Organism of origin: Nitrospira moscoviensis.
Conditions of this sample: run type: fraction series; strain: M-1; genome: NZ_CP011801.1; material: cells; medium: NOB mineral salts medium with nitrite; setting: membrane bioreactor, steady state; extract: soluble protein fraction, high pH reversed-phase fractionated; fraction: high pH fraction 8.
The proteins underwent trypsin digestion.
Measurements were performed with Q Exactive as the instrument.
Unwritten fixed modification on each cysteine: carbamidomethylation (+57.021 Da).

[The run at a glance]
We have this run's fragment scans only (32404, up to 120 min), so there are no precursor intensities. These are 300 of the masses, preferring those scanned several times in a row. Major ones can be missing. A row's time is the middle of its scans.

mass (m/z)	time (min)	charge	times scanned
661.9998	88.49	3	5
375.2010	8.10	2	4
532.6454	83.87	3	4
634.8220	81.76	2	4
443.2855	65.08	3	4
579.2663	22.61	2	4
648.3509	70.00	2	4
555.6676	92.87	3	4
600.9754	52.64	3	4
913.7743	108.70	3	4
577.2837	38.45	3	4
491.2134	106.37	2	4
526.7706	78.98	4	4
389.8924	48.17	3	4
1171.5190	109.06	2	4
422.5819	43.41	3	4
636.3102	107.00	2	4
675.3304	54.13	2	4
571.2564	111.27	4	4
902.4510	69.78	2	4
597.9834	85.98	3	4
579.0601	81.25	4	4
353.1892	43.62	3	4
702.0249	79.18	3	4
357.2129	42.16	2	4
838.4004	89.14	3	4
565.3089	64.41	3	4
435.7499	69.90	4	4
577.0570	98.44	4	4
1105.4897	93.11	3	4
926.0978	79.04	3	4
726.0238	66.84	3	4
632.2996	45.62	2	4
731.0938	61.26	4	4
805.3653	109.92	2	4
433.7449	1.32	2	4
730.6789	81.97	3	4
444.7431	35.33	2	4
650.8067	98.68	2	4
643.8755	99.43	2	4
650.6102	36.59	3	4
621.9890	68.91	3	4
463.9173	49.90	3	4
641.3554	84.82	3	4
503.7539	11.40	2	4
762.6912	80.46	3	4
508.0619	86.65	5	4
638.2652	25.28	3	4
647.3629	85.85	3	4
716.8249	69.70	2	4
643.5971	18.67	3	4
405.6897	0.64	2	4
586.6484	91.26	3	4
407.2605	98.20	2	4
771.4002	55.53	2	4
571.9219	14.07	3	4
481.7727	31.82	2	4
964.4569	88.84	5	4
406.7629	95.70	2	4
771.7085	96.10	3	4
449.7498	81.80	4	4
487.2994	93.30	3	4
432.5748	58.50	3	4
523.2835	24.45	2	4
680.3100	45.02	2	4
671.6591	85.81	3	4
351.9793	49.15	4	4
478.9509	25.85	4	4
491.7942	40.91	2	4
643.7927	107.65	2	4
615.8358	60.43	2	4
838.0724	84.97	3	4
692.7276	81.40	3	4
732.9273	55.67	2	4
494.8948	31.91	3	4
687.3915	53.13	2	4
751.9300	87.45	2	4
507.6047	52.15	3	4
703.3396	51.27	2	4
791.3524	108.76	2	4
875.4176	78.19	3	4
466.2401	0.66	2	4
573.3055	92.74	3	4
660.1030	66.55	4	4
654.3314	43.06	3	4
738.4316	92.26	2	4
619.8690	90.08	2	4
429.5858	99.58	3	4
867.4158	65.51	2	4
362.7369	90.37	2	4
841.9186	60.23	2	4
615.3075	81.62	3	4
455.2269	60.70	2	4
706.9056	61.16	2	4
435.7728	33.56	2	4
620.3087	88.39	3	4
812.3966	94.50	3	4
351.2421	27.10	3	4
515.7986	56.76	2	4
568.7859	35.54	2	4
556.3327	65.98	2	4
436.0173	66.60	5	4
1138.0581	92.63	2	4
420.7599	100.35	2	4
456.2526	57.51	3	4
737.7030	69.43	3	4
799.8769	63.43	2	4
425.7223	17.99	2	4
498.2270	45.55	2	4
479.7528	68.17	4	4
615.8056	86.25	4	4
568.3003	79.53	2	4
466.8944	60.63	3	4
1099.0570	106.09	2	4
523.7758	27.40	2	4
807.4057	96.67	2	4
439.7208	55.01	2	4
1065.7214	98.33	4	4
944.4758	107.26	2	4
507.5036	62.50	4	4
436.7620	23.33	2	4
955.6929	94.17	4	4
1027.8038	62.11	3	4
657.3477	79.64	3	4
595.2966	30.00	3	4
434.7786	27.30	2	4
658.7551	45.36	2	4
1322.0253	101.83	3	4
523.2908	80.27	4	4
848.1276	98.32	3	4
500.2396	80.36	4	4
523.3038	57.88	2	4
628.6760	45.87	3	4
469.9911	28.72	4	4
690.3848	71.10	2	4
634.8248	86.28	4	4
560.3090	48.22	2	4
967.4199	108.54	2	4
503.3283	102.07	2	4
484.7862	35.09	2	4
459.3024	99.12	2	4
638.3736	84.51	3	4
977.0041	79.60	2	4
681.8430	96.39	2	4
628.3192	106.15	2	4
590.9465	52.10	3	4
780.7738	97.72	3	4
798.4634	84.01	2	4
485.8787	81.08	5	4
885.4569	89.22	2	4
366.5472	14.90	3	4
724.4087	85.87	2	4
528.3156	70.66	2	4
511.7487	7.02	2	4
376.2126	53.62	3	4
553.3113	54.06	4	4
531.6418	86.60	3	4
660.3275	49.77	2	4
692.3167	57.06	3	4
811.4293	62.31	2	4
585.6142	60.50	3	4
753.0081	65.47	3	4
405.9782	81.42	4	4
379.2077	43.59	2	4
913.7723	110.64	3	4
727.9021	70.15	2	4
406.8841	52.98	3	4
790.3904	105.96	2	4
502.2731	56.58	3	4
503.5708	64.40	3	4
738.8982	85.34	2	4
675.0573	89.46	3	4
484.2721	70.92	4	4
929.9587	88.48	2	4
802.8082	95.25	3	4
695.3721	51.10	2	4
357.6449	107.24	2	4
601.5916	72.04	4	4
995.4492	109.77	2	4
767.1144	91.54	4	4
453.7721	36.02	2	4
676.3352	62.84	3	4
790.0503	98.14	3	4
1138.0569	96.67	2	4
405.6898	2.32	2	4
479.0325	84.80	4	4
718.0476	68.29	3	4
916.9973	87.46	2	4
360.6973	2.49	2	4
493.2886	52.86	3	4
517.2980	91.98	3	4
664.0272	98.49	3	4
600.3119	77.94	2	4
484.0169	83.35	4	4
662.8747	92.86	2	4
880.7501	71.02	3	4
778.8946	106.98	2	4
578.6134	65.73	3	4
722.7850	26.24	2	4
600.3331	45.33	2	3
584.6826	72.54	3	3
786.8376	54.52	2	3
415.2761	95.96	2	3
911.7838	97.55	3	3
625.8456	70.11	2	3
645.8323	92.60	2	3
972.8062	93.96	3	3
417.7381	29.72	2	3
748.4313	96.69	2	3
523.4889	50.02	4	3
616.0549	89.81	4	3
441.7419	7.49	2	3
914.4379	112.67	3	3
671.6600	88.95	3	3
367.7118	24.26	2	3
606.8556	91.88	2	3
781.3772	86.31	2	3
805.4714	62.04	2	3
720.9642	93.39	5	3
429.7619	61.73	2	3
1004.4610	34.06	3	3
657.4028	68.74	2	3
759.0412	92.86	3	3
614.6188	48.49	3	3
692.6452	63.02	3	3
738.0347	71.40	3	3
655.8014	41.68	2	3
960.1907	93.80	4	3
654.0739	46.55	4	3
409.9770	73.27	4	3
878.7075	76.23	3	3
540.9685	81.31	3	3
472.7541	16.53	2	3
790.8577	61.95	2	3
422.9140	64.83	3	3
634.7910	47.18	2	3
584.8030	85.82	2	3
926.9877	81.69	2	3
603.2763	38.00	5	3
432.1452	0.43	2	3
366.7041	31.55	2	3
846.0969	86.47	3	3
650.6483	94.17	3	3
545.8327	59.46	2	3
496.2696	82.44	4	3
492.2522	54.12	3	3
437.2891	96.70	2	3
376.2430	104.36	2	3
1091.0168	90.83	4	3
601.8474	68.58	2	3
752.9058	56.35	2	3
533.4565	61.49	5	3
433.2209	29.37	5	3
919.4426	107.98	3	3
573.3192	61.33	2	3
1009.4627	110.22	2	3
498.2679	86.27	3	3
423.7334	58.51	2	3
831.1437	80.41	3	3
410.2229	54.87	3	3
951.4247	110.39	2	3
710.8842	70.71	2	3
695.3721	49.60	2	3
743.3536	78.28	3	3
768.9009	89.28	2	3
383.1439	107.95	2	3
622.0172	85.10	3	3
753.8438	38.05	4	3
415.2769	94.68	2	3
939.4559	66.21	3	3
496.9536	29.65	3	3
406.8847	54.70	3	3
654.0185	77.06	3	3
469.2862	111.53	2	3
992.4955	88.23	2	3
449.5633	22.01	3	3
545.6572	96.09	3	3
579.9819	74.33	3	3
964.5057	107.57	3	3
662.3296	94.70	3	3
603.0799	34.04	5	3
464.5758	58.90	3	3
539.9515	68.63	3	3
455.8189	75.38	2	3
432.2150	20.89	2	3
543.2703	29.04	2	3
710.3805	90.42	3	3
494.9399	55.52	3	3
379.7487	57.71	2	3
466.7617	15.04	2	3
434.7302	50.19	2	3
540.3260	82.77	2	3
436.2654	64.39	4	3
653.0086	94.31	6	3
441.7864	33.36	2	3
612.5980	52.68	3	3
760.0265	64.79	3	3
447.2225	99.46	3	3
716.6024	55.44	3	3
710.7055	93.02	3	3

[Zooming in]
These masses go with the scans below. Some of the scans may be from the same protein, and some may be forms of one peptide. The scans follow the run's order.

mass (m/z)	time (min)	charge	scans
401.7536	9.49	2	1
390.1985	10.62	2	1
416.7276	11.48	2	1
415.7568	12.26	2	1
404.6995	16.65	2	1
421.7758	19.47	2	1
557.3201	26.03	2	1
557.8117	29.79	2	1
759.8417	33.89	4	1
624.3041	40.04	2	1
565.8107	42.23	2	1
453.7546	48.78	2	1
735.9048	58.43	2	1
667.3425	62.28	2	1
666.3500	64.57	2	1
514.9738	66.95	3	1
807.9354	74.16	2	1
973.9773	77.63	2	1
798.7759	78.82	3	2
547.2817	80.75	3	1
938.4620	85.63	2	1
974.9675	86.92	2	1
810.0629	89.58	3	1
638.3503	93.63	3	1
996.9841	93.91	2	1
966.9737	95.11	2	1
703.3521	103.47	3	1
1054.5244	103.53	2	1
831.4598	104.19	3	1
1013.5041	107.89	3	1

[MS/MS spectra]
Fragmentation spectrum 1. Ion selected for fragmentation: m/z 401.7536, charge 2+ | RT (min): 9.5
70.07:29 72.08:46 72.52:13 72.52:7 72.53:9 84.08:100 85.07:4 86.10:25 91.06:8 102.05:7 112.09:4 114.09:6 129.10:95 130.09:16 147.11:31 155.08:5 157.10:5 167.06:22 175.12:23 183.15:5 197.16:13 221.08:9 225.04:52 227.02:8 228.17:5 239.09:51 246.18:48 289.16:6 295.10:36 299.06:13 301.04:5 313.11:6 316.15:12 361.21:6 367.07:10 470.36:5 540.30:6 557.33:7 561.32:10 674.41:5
Putative peptide: KITVDVK
ID confidence: 0.99
Protein: histidine kinase (NITMOv2_2703, A0A0K2GE31)
Peak identities: 72.08 = imm V | 84.08 = imm K-NH3 | 86.10 = imm L/I | 129.10 = y1-H2O | 130.09 = y1-NH3 | 147.11 = y1 | 228.17 = y2-H2O | 246.18 = y2 | 316.15 = TVD internal | 361.21 = y3 | 540.30 = b5-NH3 | 557.33 = b5 | 561.32 = y5 | 674.41 = y6

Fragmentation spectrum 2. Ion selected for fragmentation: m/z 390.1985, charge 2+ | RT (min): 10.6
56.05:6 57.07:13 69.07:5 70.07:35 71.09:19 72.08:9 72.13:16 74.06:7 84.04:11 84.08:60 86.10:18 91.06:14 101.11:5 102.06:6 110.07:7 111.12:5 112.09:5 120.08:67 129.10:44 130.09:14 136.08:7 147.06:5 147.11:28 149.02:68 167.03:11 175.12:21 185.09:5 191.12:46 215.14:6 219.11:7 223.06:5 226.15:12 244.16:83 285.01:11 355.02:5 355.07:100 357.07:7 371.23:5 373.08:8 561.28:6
Putative peptide: AFTTDPK
ID confidence: 0.95
Protein: histidine kinase (NITMOv2_2703, A0A0K2GE31)
Peak identities: 70.07 = imm P | 74.06 = imm T | 84.08 = imm K-NH3 | 101.11 = imm K | 120.08 = imm F | 129.10 = y1-H2O | 130.09 = y1-NH3 | 147.11 = y1 | 191.12 = a2 | 219.11 = b2 | 226.15 = y2-H2O | 244.16 = y2 | 561.28 = y5

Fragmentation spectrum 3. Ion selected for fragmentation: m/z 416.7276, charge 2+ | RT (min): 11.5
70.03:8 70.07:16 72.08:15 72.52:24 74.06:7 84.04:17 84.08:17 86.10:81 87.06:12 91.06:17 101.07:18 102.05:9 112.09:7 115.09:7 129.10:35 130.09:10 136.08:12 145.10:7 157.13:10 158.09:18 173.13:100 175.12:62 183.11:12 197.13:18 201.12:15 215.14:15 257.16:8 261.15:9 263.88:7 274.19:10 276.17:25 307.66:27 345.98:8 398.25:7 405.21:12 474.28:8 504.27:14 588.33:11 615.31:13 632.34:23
Putative peptide: SIQVETR
ID confidence: 0.99
Protein: histidine kinase (NITMOv2_2703, A0A0K2GE31)
Peak identities: 72.08 = imm V | 74.06 = imm T | 84.04 = imm E-H2O | 86.10 = imm L/I | 101.07 = imm Q | 102.05 = imm E | 112.09 = imm R-NH3 | 158.09 = y1-NH3 | 173.13 = a2 | 175.12 = y1 | 183.11 = b2-H2O | 201.12 = b2 | 276.17 = y2 | 307.66 = y5-H2O²⁺ | 405.21 = y3 | 504.27 = y4 | 615.31 = y5-NH3 | 632.34 = y5

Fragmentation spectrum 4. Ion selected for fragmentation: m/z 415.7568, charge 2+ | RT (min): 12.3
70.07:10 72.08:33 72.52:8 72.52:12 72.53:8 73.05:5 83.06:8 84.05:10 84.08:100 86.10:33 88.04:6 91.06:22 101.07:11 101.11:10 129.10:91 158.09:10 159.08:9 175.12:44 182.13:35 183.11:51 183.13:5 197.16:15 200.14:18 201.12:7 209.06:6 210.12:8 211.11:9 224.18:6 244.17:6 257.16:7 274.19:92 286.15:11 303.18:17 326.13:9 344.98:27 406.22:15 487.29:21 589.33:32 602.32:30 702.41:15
Putative peptide: KITVDVR
ID confidence: 0.99
Protein: histidine kinase (NITMOv2_2703, A0A0K2GE31)
Peak identities: 72.08 = imm V | 84.08 = imm K-NH3 | 86.10 = imm L/I | 88.04 = imm D | 101.11 = a1 | 158.09 = y1-NH3 | 175.12 = y1 | 224.18 = b2-H2O | 257.16 = y2-NH3 | 274.19 = y2 | 589.33 = y5 | 702.41 = y6

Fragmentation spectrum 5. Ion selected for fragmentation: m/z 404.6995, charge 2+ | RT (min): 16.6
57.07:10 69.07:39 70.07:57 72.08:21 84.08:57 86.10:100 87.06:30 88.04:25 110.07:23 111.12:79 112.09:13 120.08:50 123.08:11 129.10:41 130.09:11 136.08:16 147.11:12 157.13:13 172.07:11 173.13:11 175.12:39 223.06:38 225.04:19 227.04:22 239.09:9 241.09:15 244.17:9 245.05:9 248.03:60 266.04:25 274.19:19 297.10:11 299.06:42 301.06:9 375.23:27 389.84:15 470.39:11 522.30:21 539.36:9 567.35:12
Putative peptide: NGDFTVR
ID confidence: 0.99
Protein: histidine kinase (NITMOv2_2703, A0A0K2GE31)
Peak identities: 72.08 = imm V | 87.06 = a1 | 88.04 = imm D | 112.09 = imm R-NH3 | 120.08 = imm F | 172.07 = b2 | 175.12 = y1 | 274.19 = y2 | 375.23 = y3 | 522.30 = y4

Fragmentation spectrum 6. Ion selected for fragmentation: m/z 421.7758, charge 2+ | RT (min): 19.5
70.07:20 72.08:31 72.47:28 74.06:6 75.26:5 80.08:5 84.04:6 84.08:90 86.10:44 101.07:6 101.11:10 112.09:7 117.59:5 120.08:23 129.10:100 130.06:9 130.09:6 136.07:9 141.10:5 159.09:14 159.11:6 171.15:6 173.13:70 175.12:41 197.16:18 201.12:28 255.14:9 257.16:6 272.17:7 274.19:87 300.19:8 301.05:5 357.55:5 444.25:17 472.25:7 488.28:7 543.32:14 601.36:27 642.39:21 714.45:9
Putative peptide: KIIVDVR
ID confidence: 0.99
Protein: histidine kinase (NITMOv2_2703, A0A0K2GE31)
Peak identities: 72.08 = imm V | 84.08 = imm K-NH3 | 86.10 = imm L/I | 101.11 = a1 | 112.09 = imm R-NH3 | 175.12 = y1 | 257.16 = y2-NH3 | 274.19 = y2 | 488.28 = y4 | 601.36 = y5 | 714.45 = y6
Further peaks fit a co-eluting peptide: TVVVTAPR (2+, m/z 421.76): 201.12 = b2 | 272.17 = y2 | 300.19 = b3 | 444.25 = y4 | 543.32 = y5 | 642.39 = y6

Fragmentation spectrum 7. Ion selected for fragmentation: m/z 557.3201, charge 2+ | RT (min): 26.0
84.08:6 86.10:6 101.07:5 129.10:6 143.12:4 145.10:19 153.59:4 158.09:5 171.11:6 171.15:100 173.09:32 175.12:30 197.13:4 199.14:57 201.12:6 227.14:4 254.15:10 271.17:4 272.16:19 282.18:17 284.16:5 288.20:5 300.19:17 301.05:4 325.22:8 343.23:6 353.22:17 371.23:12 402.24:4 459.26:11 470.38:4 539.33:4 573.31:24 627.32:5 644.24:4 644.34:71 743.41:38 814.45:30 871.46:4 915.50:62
Putative peptide: VVTAVANGNLR
ID confidence: 0.99
Protein: histidine kinase (NITMOv2_2703, A0A0K2GE31)
Peak identities: 86.10 = imm L/I | 143.12 = AV-CO internal | 145.10 = TA-CO internal | 158.09 = y1-NH3 | 171.11 = AV internal | 171.15 = a2 | 173.09 = TA internal | 175.12 = y1 | 199.14 = b2 | 201.12 = VT internal | 254.15 = VTA-H2O internal | 271.17 = y2-NH3 | 272.16 = VTA internal | 282.18 = b3-H2O | 288.20 = y2 | 300.19 = b3 | 343.23 = a4 | 353.22 = b4-H2O | 371.23 = b4 | 402.24 = y3 | 459.26 = y4 | 573.31 = y5 | 627.32 = y6-NH3 | 644.34 = y6 | 743.41 = y7 | 814.45 = y8 | 915.50 = y9

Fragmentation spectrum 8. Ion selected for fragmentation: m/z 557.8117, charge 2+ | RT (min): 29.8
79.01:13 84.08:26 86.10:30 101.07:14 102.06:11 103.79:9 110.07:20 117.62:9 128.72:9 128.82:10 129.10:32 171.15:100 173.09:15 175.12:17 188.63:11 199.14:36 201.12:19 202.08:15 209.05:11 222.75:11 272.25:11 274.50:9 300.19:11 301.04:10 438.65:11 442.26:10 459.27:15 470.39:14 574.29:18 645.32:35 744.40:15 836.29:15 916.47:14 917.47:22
Relative to scan 7, the neutral mass is about 0.98 Da heavier. The peaks in common include scan 7's b2, b3, y1 and y4. Moved by the same mass: scan 7's y5 to 574.29, y6 to 645.32, y7 to 744.40, y9 to 916.47.
Putative peptide: VVTAVAN(deam)GNLR
ID confidence: 0.98
Protein: histidine kinase (NITMOv2_2703, A0A0K2GE31)
Peak identities: 86.10 = imm L/I | 171.15 = a2 | 173.09 = TA internal | 175.12 = y1 | 199.14 = b2 | 201.12 = VT internal | 300.19 = b3 | 459.27 = y4 | 574.29 = y5 | 645.32 = y6 | 744.40 = y7 | 916.47 = y9

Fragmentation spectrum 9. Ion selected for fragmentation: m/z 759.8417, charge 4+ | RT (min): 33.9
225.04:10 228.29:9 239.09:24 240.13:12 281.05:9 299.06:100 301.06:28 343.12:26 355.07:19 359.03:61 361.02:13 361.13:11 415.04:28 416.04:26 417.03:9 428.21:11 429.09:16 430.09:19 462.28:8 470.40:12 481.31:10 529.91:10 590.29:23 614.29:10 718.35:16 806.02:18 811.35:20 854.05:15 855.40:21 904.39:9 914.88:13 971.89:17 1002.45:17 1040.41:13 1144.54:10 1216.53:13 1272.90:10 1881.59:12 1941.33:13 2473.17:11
Putative peptide: none found

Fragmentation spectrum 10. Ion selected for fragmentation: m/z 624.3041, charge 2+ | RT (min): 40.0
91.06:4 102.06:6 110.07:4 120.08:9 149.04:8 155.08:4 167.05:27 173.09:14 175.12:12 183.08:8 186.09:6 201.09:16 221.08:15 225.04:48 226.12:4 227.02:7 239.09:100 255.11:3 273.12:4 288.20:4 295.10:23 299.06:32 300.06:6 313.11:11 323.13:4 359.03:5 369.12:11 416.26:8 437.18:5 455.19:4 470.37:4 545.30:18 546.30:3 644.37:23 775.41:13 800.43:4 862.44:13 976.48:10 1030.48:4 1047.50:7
Putative peptide: EAANSMVEQLR
ID confidence: 0.99
Protein: histidine kinase (NITMOv2_2703, A0A0K2GE31)
Peak identities: 102.06 = a1 | 173.09 = a2 | 175.12 = y1 | 183.08 = b2-H2O | 201.09 = b2 | 255.11 = ANS-H2O internal | 273.12 = ANS internal | 288.20 = y2 | 416.26 = y3 | 455.19 = b5-H2O | 545.30 = y4 | 644.37 = y5 | 775.41 = y6 | 862.44 = y7 | 976.48 = y8 | 1030.48 = y9-NH3

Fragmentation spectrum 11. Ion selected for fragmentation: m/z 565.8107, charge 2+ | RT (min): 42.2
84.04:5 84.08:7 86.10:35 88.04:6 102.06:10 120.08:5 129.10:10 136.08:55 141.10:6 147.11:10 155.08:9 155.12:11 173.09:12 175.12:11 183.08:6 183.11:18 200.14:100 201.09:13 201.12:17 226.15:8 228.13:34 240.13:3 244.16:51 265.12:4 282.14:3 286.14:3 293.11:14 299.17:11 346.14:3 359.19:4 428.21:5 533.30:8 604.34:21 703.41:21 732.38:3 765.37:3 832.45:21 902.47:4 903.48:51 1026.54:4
Putative peptide: NIAEVATSVAR
ID confidence: 0.99
Protein: histidine kinase (NITMOv2_2703, A0A0K2GE31)
Peak identities: 84.04 = imm E-H2O | 86.10 = imm L/I | 102.06 = imm E | 155.08 = AT-H2O internal | 173.09 = AT internal | 175.12 = y1 | 183.08 = AE-H2O internal | 200.14 = a2 | 201.09 = AE internal | 228.13 = b2 | 282.14 = b3-NH3 | 299.17 = b3 | 359.19 = VATS internal | 428.21 = b4 | 533.30 = y5 | 604.34 = y6 | 703.41 = y7 | 832.45 = y8 | 903.48 = y9

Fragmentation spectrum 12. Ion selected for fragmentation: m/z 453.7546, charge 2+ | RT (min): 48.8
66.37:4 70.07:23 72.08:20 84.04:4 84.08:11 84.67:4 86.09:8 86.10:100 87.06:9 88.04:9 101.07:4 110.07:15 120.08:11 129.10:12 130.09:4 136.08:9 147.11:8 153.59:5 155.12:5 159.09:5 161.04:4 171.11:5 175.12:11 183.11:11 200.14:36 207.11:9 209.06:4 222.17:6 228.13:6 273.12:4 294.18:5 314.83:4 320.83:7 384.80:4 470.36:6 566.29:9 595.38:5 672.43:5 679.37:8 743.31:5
Putative peptide: NLLSNAFK
ID confidence: 0.99
Protein: histidine kinase (NITMOv2_2703, A0A0K2GE31)
Peak identities: 84.08 = imm K-NH3 | 86.10 = imm L/I | 87.06 = a1 | 120.08 = imm F | 129.10 = y1-H2O | 130.09 = y1-NH3 | 147.11 = y1 | 200.14 = a2 | 228.13 = b2 | 273.12 = SNA internal | 294.18 = y2 | 566.29 = y5 | 679.37 = y6

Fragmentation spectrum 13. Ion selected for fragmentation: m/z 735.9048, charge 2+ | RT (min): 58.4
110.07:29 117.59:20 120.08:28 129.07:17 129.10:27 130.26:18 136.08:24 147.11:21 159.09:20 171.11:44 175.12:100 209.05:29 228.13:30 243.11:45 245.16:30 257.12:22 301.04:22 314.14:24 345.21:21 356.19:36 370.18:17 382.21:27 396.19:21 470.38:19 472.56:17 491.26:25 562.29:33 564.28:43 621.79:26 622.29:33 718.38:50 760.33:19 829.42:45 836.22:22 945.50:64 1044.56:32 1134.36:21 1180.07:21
Putative peptide: LGGQAVVQGVAGTWK
ID confidence: 0.99
Protein: histidine kinase (NITMOv2_2703, A0A0K2GE31)
Peak identities: 129.10 = y1-H2O | 147.11 = y1 | 159.09 = imm W | 171.11 = b2 | 228.13 = b3 | 243.11 = GGQ internal | 257.12 = GQA internal | 314.14 = GGQA internal | 356.19 = b4 | 491.26 = y4 | 562.29 = y5 | 718.38 = y7 | 829.42 = y8-NH3 | 945.50 = y9

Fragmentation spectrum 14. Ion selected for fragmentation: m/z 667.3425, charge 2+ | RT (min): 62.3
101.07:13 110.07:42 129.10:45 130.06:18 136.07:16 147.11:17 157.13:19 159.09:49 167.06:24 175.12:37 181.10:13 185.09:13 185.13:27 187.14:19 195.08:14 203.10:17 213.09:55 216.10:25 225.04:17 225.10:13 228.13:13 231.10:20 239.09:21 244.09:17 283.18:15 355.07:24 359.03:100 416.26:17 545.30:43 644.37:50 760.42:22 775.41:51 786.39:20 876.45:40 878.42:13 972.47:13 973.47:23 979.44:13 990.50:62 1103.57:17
Putative peptide: ETINTMVEQLR
ID confidence: 0.99
Protein: histidine kinase (NITMOv2_2703, A0A0K2GE31)
Peak identities: 101.07 = imm Q | 175.12 = y1 | 203.10 = a2 | 213.09 = b2-H2O | 231.10 = b2 | 416.26 = y3 | 545.30 = y4 | 644.37 = y5 | 775.41 = y6 | 876.45 = y7 | 973.47 = y8-NH3 | 990.50 = y8 | 1103.57 = y9

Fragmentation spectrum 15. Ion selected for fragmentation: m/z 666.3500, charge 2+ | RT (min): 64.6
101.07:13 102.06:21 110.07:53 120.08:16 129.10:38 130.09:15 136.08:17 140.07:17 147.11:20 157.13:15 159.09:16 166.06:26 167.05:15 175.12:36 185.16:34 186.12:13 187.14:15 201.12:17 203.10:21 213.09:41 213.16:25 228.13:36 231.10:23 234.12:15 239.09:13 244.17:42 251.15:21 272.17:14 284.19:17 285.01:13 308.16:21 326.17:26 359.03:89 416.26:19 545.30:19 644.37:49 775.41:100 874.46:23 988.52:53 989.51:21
Putative peptide: ETINVMVEQLR
ID confidence: 0.99
Protein: histidine kinase (NITMOv2_2703, A0A0K2GE31)
Peak identities: 101.07 = imm Q | 102.06 = a1 | 175.12 = y1 | 203.10 = a2 | 213.09 = b2-H2O | 231.10 = b2 | 326.17 = b3-H2O | 416.26 = y3 | 545.30 = y4 | 644.37 = y5 | 775.41 = y6 | 988.52 = y8

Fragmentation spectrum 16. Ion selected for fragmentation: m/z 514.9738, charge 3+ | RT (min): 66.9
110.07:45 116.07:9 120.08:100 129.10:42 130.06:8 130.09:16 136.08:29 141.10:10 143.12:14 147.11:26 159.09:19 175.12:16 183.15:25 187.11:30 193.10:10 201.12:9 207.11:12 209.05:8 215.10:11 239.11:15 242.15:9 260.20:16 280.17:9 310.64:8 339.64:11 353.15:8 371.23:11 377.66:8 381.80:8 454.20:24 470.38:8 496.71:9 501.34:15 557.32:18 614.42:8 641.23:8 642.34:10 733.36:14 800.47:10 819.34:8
Putative peptide: KITVDVSGEILQLK
ID confidence: 0.90
Protein: histidine kinase (NITMOv2_2703, A0A0K2GE31)
Peak identities: 129.10 = y1-H2O | 130.09 = y1-NH3 | 147.11 = y1 | 260.20 = y2 | 371.23 = y3-NH3 | 501.34 = y4 | 557.32 = b5 | 614.42 = y5

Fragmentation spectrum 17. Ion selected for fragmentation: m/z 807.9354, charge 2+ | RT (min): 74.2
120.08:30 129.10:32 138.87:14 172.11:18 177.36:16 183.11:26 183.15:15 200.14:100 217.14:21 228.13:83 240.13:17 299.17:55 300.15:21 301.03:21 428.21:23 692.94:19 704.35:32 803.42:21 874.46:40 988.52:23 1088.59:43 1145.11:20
Putative peptide: NIAEVTIAVANGDLSK
ID confidence: 0.90
Protein: histidine kinase (NITMOv2_2703, A0A0K2GE31)
Peak identities: 129.10 = y1-H2O | 200.14 = a2 | 228.13 = b2 | 299.17 = b3 | 300.15 = AEV internal | 428.21 = b4 | 704.35 = y7 | 803.42 = y8 | 874.46 = y9 | 1088.59 = y11

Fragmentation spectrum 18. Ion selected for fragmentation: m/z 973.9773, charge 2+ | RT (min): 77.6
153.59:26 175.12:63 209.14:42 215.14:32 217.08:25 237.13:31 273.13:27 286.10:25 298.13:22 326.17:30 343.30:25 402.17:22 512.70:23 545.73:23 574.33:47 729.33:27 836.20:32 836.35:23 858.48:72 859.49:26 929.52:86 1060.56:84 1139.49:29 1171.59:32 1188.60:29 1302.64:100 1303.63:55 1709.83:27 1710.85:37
Putative peptide: ELTDSVNQMAGNLTAQVR
ID confidence: 0.90
Protein: histidine kinase (NITMOv2_2703, A0A0K2GE31)
Peak identities: 175.12 = y1 | 215.14 = a2 | 217.08 = TD internal | 326.17 = b3-H2O | 574.33 = y5 | 858.48 = y8 | 929.52 = y9 | 1060.56 = y10 | 1171.59 = y11-NH3 | 1188.60 = y11 | 1302.64 = y12

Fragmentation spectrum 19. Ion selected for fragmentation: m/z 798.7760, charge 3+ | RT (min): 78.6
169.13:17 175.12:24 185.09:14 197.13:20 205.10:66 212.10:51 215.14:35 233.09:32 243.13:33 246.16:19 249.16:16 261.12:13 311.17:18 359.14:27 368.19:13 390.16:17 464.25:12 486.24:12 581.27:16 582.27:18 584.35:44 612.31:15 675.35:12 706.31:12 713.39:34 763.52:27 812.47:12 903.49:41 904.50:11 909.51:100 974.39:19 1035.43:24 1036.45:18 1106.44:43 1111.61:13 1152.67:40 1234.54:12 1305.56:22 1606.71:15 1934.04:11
Putative peptide: VALLRPIPYEMTTPVEGPVGVR
ID confidence: 0.90
Protein: PilZ domain-containing protein (NITMOv2_3417, A0A0K2GG24)
Peak identities: 175.12 = y1 | 311.17 = GPVG internal | 390.16 = PYE internal | 584.35 = y6 | 713.39 = y7 | 763.52 = b7 | 812.47 = y8 | 909.51 = y9 | 1111.61 = y11 | 1152.67 = b10

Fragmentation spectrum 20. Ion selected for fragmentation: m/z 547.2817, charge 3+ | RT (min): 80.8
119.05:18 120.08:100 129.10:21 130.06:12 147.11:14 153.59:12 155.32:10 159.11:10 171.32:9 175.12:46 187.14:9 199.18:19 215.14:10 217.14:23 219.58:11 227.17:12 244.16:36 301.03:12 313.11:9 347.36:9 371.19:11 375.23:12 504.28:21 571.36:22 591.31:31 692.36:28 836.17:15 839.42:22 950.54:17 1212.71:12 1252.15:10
Putative peptide: MIEQLSVFTSEVTR
ID confidence: 0.90
Protein: histidine kinase (NITMOv2_2703, A0A0K2GE31)
Peak identities: 120.08 = imm F | 175.12 = y1 | 217.14 = a2 | 371.19 = IEQ internal | 375.23 = y3 | 504.28 = y4 | 591.31 = y5 | 692.36 = y6 | 839.42 = y7

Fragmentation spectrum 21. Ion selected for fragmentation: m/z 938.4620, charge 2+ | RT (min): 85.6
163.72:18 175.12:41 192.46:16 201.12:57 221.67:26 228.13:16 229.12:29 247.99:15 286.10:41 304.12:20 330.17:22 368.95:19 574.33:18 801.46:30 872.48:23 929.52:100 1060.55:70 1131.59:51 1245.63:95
Putative peptide: DLTDSVNAMGANLTAQVR
ID confidence: 0.99
Protein: histidine kinase (NITMOv2_2703, A0A0K2GE31)
Peak identities: 175.12 = y1 | 201.12 = a2 | 228.13 = NL internal | 229.12 = b2 | 286.10 = TDS-H2O internal | 304.12 = TDS internal | 330.17 = b3 | 574.33 = y5 | 801.46 = y7 | 872.48 = y8 | 929.52 = y9 | 1060.55 = y10 | 1131.59 = y11 | 1245.63 = y12

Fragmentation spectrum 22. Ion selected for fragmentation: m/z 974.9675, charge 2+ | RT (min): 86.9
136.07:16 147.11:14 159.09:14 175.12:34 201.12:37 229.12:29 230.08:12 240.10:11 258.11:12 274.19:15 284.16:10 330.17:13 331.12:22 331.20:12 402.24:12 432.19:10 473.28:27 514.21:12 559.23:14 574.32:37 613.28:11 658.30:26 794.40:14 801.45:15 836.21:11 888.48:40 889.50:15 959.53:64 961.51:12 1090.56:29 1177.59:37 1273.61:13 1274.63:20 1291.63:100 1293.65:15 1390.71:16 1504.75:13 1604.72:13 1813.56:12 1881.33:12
Putative peptide: DLTDNVNSMASNLTAQVR
ID confidence: 0.99
Protein: histidine kinase (NITMOv2_2703, A0A0K2GE31)
Peak identities: 175.12 = y1 | 201.12 = a2 | 229.12 = b2 | 230.08 = DN internal | 274.19 = y2 | 330.17 = b3 | 331.12 = TDN internal | 402.24 = y3 | 432.19 = VNSM internal | 473.28 = y4 | 559.23 = b5 | 574.32 = y5 | 658.30 = b6 | 801.45 = y7 | 888.48 = y8 | 959.53 = y9 | 1090.56 = y10 | 1177.59 = y11 | 1273.61 = y12-H2O | 1274.63 = y12-NH3 | 1291.63 = y12 | 1390.71 = y13 | 1504.75 = y14

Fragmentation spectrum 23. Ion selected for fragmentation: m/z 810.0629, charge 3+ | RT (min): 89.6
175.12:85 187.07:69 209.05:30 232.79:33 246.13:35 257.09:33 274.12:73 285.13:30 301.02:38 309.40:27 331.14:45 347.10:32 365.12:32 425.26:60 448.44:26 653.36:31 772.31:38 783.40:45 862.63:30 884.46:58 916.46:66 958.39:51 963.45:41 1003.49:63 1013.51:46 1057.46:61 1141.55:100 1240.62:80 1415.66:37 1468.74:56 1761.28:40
Putative peptide: LCGETEAAKDLVQETFLNAYR
ID confidence: 0.90
Protein: Putative RNA polymerase sigma-E factor (Sigma-24) (NITMOv2_4588, A0A0K2GJ48)
Peak identities: 175.12 = y1 | 187.07 = GE internal | 246.13 = a2 | 274.12 = b2 | 331.14 = b3 | 347.10 = CGE internal | 783.40 = y6 | 884.46 = y7 | 1013.51 = y8 | 1057.46 = b10-H2O | 1141.55 = y9 | 1240.62 = y10 | 1415.66 = b13 | 1468.74 = y12

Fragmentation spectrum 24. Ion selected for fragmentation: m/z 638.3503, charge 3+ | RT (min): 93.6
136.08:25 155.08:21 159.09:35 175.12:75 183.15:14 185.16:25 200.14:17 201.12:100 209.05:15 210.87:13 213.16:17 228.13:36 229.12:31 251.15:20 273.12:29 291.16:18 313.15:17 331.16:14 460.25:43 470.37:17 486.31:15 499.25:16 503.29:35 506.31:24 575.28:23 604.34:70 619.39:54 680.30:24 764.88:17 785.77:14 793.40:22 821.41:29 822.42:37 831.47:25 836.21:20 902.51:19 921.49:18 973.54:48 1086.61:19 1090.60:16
Putative peptide: DLTGNVNLLAANLTTQVR
ID confidence: 0.90
Protein: histidine kinase (NITMOv2_2703, A0A0K2GE31)
Peak identities: 175.12 = y1 | 201.12 = a2 | 229.12 = b2 | 273.12 = TGN internal | 313.15 = TTQ-H2O internal | 331.16 = TTQ internal | 503.29 = y4 | 604.34 = y5 | 831.47 = y7 | 902.51 = y8 | 973.54 = y9 | 1086.61 = y10

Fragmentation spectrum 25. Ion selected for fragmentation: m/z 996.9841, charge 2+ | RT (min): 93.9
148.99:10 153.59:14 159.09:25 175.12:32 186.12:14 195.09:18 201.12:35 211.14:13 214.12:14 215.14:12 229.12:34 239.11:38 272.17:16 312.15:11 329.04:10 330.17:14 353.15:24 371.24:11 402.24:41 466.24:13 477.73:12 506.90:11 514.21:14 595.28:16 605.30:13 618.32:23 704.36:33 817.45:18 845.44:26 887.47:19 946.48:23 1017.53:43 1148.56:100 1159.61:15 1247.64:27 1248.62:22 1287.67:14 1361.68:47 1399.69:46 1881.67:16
Putative peptide: DLTDSVNVMATNLTDQVR selected as M+1
ID confidence: 0.99
Protein: histidine kinase (NITMOv2_2703, A0A0K2GE31)
Peak identities: 175.12 = y1 | 186.12 = VN-CO internal | 201.12 = a2 | 214.12 = VN internal | 215.14 = LT internal | 229.12 = b2 | 312.15 = b3-H2O | 330.17 = b3 | 402.24 = y3 | 514.21 = b5-H2O | 618.32 = y5 | 845.44 = y7 | 946.48 = y8 | 1017.53 = y9 | 1148.56 = y10 | 1247.64 = y11 | 1361.68 = y12

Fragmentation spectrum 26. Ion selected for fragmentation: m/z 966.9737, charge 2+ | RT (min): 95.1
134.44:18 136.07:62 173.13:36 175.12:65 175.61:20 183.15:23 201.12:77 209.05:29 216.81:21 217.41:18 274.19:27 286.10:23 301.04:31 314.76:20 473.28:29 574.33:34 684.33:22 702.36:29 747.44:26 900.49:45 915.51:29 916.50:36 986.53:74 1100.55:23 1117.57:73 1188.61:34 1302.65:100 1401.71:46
Putative peptide: DLTDSVNAMANNLTAQVR
ID confidence: 0.99
Protein: histidine kinase (NITMOv2_2703, A0A0K2GE31)
Peak identities: 175.12 = y1 | 201.12 = a2 | 274.19 = y2 | 473.28 = y4 | 574.33 = y5 | 915.51 = y8 | 986.53 = y9 | 1100.55 = y10-NH3 | 1117.57 = y10 | 1188.61 = y11 | 1302.65 = y12 | 1401.71 = y13

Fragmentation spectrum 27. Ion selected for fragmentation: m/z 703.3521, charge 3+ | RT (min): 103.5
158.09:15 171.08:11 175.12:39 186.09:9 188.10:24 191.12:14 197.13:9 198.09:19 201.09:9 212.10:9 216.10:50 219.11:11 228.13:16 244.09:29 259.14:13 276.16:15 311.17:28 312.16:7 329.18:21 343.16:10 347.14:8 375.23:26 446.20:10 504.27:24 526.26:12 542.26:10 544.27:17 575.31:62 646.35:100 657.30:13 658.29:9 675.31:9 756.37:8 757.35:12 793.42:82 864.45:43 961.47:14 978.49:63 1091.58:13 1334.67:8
Putative peptide: NTINTMVDQLNAFAAEVTR
ID confidence: 0.99
Protein: histidine kinase (NITMOv2_2703, A0A0K2GE31)
Peak identities: 158.09 = y1-NH3 | 175.12 = y1 | 186.09 = NA internal | 188.10 = a2 | 191.12 = AF-CO internal | 198.09 = b2-H2O | 201.09 = AE internal | 216.10 = b2 | 219.11 = AF internal | 228.13 = IN internal | 244.09 = DQ internal | 259.14 = y2-NH3 | 276.16 = y2 | 311.17 = b3-H2O | 312.16 = b3-NH3 | 329.18 = b3 | 343.16 = VDQ internal | 347.14 = NTM internal | 375.23 = y3 | 446.20 = NTMV internal | 504.27 = y4 | 526.26 = b5-H2O | 544.27 = b5 | 575.31 = y5 | 646.35 = y6 | 657.30 = b6-H2O | 675.31 = b6 | 756.37 = b7-H2O | 757.35 = b7-NH3 | 793.42 = y7 | 864.45 = y8 | 961.47 = y9-NH3 | 978.49 = y9 | 1091.58 = y10 | 1334.67 = y12

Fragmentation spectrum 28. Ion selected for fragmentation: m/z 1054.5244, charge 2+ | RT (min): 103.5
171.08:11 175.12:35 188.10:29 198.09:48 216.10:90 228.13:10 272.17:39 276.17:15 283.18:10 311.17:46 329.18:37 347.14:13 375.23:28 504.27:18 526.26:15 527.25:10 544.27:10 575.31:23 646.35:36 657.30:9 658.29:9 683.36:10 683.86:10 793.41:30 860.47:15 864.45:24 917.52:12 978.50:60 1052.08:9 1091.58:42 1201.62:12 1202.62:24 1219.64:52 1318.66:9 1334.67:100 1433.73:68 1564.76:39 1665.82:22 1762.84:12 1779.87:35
Same neutral mass as scan 27, in a different charge state and at about the same time. Recurring here: scan 27's y4, y5, y6, y7, y8, y9, y10 and y12.
Putative peptide: NTINTMVDQLNAFAAEVTR
ID confidence: 0.99
Protein: histidine kinase (NITMOv2_2703, A0A0K2GE31)
Peak identities: 175.12 = y1 | 188.10 = a2 | 198.09 = b2-H2O | 216.10 = b2 | 228.13 = IN internal | 276.17 = y2 | 311.17 = b3-H2O | 329.18 = b3 | 347.14 = NTM internal | 375.23 = y3 | 504.27 = y4 | 526.26 = b5-H2O | 544.27 = b5 | 575.31 = y5 | 646.35 = y6 | 657.30 = b6-H2O | 658.29 = b6-NH3 | 793.41 = y7 | 864.45 = y8 | 978.50 = y9 | 1091.58 = y10 | 1201.62 = y11-H2O | 1202.62 = y11-NH3 | 1219.64 = y11 | 1334.67 = y12 | 1433.73 = y13 | 1564.76 = y14 | 1665.82 = y15 | 1762.84 = y16-NH3 | 1779.87 = y16

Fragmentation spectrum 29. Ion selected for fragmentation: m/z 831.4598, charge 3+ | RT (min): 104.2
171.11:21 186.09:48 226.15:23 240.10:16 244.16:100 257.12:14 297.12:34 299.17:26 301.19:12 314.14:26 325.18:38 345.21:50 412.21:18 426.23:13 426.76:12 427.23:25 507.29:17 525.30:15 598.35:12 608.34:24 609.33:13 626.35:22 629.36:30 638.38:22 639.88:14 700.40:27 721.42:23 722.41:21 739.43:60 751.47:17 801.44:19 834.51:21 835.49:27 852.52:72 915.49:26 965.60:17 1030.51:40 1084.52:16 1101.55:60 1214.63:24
Putative peptide: TPLNSILILGQQLADNTAGNLTPK
ID confidence: 0.99
Protein: histidine kinase (NITMOv2_2703, A0A0K2GE31)
Peak identities: 171.11 = a2 | 186.09 = GQ internal | 226.15 = y2-H2O | 244.16 = y2 | 257.12 = QQ internal | 299.17 = LGQ internal | 314.14 = GQQ internal | 325.18 = PLN internal | 345.21 = y3 | 412.21 = PLNS internal | 426.23 = b4 | 427.23 = LGQQ internal | 525.30 = PLNSI internal | 598.35 = a6 | 608.34 = b6-H2O | 626.35 = b6 | 629.36 = y6 | 638.38 = PLNSIL internal | 700.40 = y7 | 721.42 = b7-H2O | 739.43 = b7 | 801.44 = y8 | 834.51 = b8-H2O | 835.49 = b8-NH3 | 852.52 = b8 | 915.49 = y9 | 965.60 = b9 | 1030.51 = y10 | 1084.52 = y11-NH3 | 1101.55 = y11 | 1214.63 = y12

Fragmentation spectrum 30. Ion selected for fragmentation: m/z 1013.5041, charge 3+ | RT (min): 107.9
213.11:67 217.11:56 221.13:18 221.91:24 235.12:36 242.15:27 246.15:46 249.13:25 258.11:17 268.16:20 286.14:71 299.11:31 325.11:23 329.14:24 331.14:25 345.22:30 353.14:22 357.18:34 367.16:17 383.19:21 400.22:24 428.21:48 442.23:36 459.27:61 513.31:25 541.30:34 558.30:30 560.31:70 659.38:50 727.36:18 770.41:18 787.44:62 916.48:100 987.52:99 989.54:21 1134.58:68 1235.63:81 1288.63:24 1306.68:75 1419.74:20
Putative peptide: GEVAALGETINNMTDTLATFAEQVTNVAR selected as M+2
ID confidence: 0.95
Protein: histidine kinase (NITMOv2_2703, A0A0K2GE31)
Peak identities: 242.15 = VAA internal | 246.15 = y2 | 258.11 = EQ internal | 286.14 = b3 | 329.14 = AEQ internal | 345.22 = y3 | 357.18 = b4 | 400.22 = a5 | 428.21 = b5 | 459.27 = y4 | 541.30 = b6 | 560.31 = y5 | 659.38 = y6 | 727.36 = b8 | 770.41 = y7-NH3 | 787.44 = y7 | 916.48 = y8 | 987.52 = y9 | 1134.58 = y10 | 1235.63 = y11 | 1306.68 = y12 | 1419.74 = y13

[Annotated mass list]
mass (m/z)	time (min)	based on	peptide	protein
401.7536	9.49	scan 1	KITVDVK	histidine kinase (A0A0K2GE31)
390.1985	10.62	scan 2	AFTTDPK	histidine kinase (A0A0K2GE31)
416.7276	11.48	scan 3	SIQVETR	histidine kinase (A0A0K2GE31)
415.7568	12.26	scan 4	KITVDVR	histidine kinase (A0A0K2GE31)
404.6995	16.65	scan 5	NGDFTVR	histidine kinase (A0A0K2GE31)
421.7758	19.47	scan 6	KIIVDVR	histidine kinase (A0A0K2GE31)
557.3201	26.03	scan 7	VVTAVANGNLR	histidine kinase (A0A0K2GE31)
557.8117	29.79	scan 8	VVTAVAN(deam)GNLR	histidine kinase (A0A0K2GE31)
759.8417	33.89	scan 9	no label	-
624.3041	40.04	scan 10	EAANSMVEQLR	histidine kinase (A0A0K2GE31)
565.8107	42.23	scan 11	NIAEVATSVAR	histidine kinase (A0A0K2GE31)
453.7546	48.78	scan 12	NLLSNAFK	histidine kinase (A0A0K2GE31)
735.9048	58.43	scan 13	LGGQAVVQGVAGTWK	histidine kinase (A0A0K2GE31)
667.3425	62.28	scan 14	ETINTMVEQLR	histidine kinase (A0A0K2GE31)
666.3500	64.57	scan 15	ETINVMVEQLR	histidine kinase (A0A0K2GE31)
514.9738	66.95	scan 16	KITVDVSGEILQLK	histidine kinase (A0A0K2GE31)
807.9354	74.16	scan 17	NIAEVTIAVANGDLSK	histidine kinase (A0A0K2GE31)
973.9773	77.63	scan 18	ELTDSVNQMAGNLTAQVR	histidine kinase (A0A0K2GE31)
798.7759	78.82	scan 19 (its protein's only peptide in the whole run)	VALLRPIPYEMTTPVEGPVGVR	PilZ domain-containing protein (A0A0K2GG24) (rests on one peptide)
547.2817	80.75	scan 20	MIEQLSVFTSEVTR	histidine kinase (A0A0K2GE31)
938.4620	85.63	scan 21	DLTDSVNAMGANLTAQVR	histidine kinase (A0A0K2GE31)
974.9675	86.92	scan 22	DLTDNVNSMASNLTAQVR	histidine kinase (A0A0K2GE31)
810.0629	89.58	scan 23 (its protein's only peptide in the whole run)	LCGETEAAKDLVQETFLNAYR	Putative RNA polymerase sigma-E factor (Sigma-24) (A0A0K2GJ48) (rests on one peptide)
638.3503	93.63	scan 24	DLTGNVNLLAANLTTQVR	histidine kinase (A0A0K2GE31)
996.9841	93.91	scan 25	DLTDSVNVMATNLTDQVR selected as M+1	histidine kinase (A0A0K2GE31)
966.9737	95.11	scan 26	DLTDSVNAMANNLTAQVR	histidine kinase (A0A0K2GE31)
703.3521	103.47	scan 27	NTINTMVDQLNAFAAEVTR	histidine kinase (A0A0K2GE31)
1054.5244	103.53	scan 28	NTINTMVDQLNAFAAEVTR	histidine kinase (A0A0K2GE31)
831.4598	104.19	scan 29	TPLNSILILGQQLADNTAGNLTPK	histidine kinase (A0A0K2GE31)
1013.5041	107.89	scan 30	GEVAALGETINNMTDTLATFAEQVTNVAR selected as M+2	histidine kinase (A0A0K2GE31)

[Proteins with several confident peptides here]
- Scans 1, 2, 3, 4, 5, 6, 7, 8, 10, 11, 12, 13, 14, 15, 16, 17, 18, 20, 21, 22, 24, 25, 26, 27, 28, 29 and 30: 25 peptides of histidine kinase (NITMOv2_2703, A0A0K2GE31). These scans cover residues 45-51, 167-180, 206-223, 240-246, 298-315, 346-356, 390-407, 424-430, 438-456, 592-602, 608-632, 700-706, 714-724, 776-791, 942-959, 1019-1051, 1056-1066, 1075-1103, 1126-1143, 1160-1166, 1439-1462, 1537-1543 and 1551-1558 of its 2099 residues.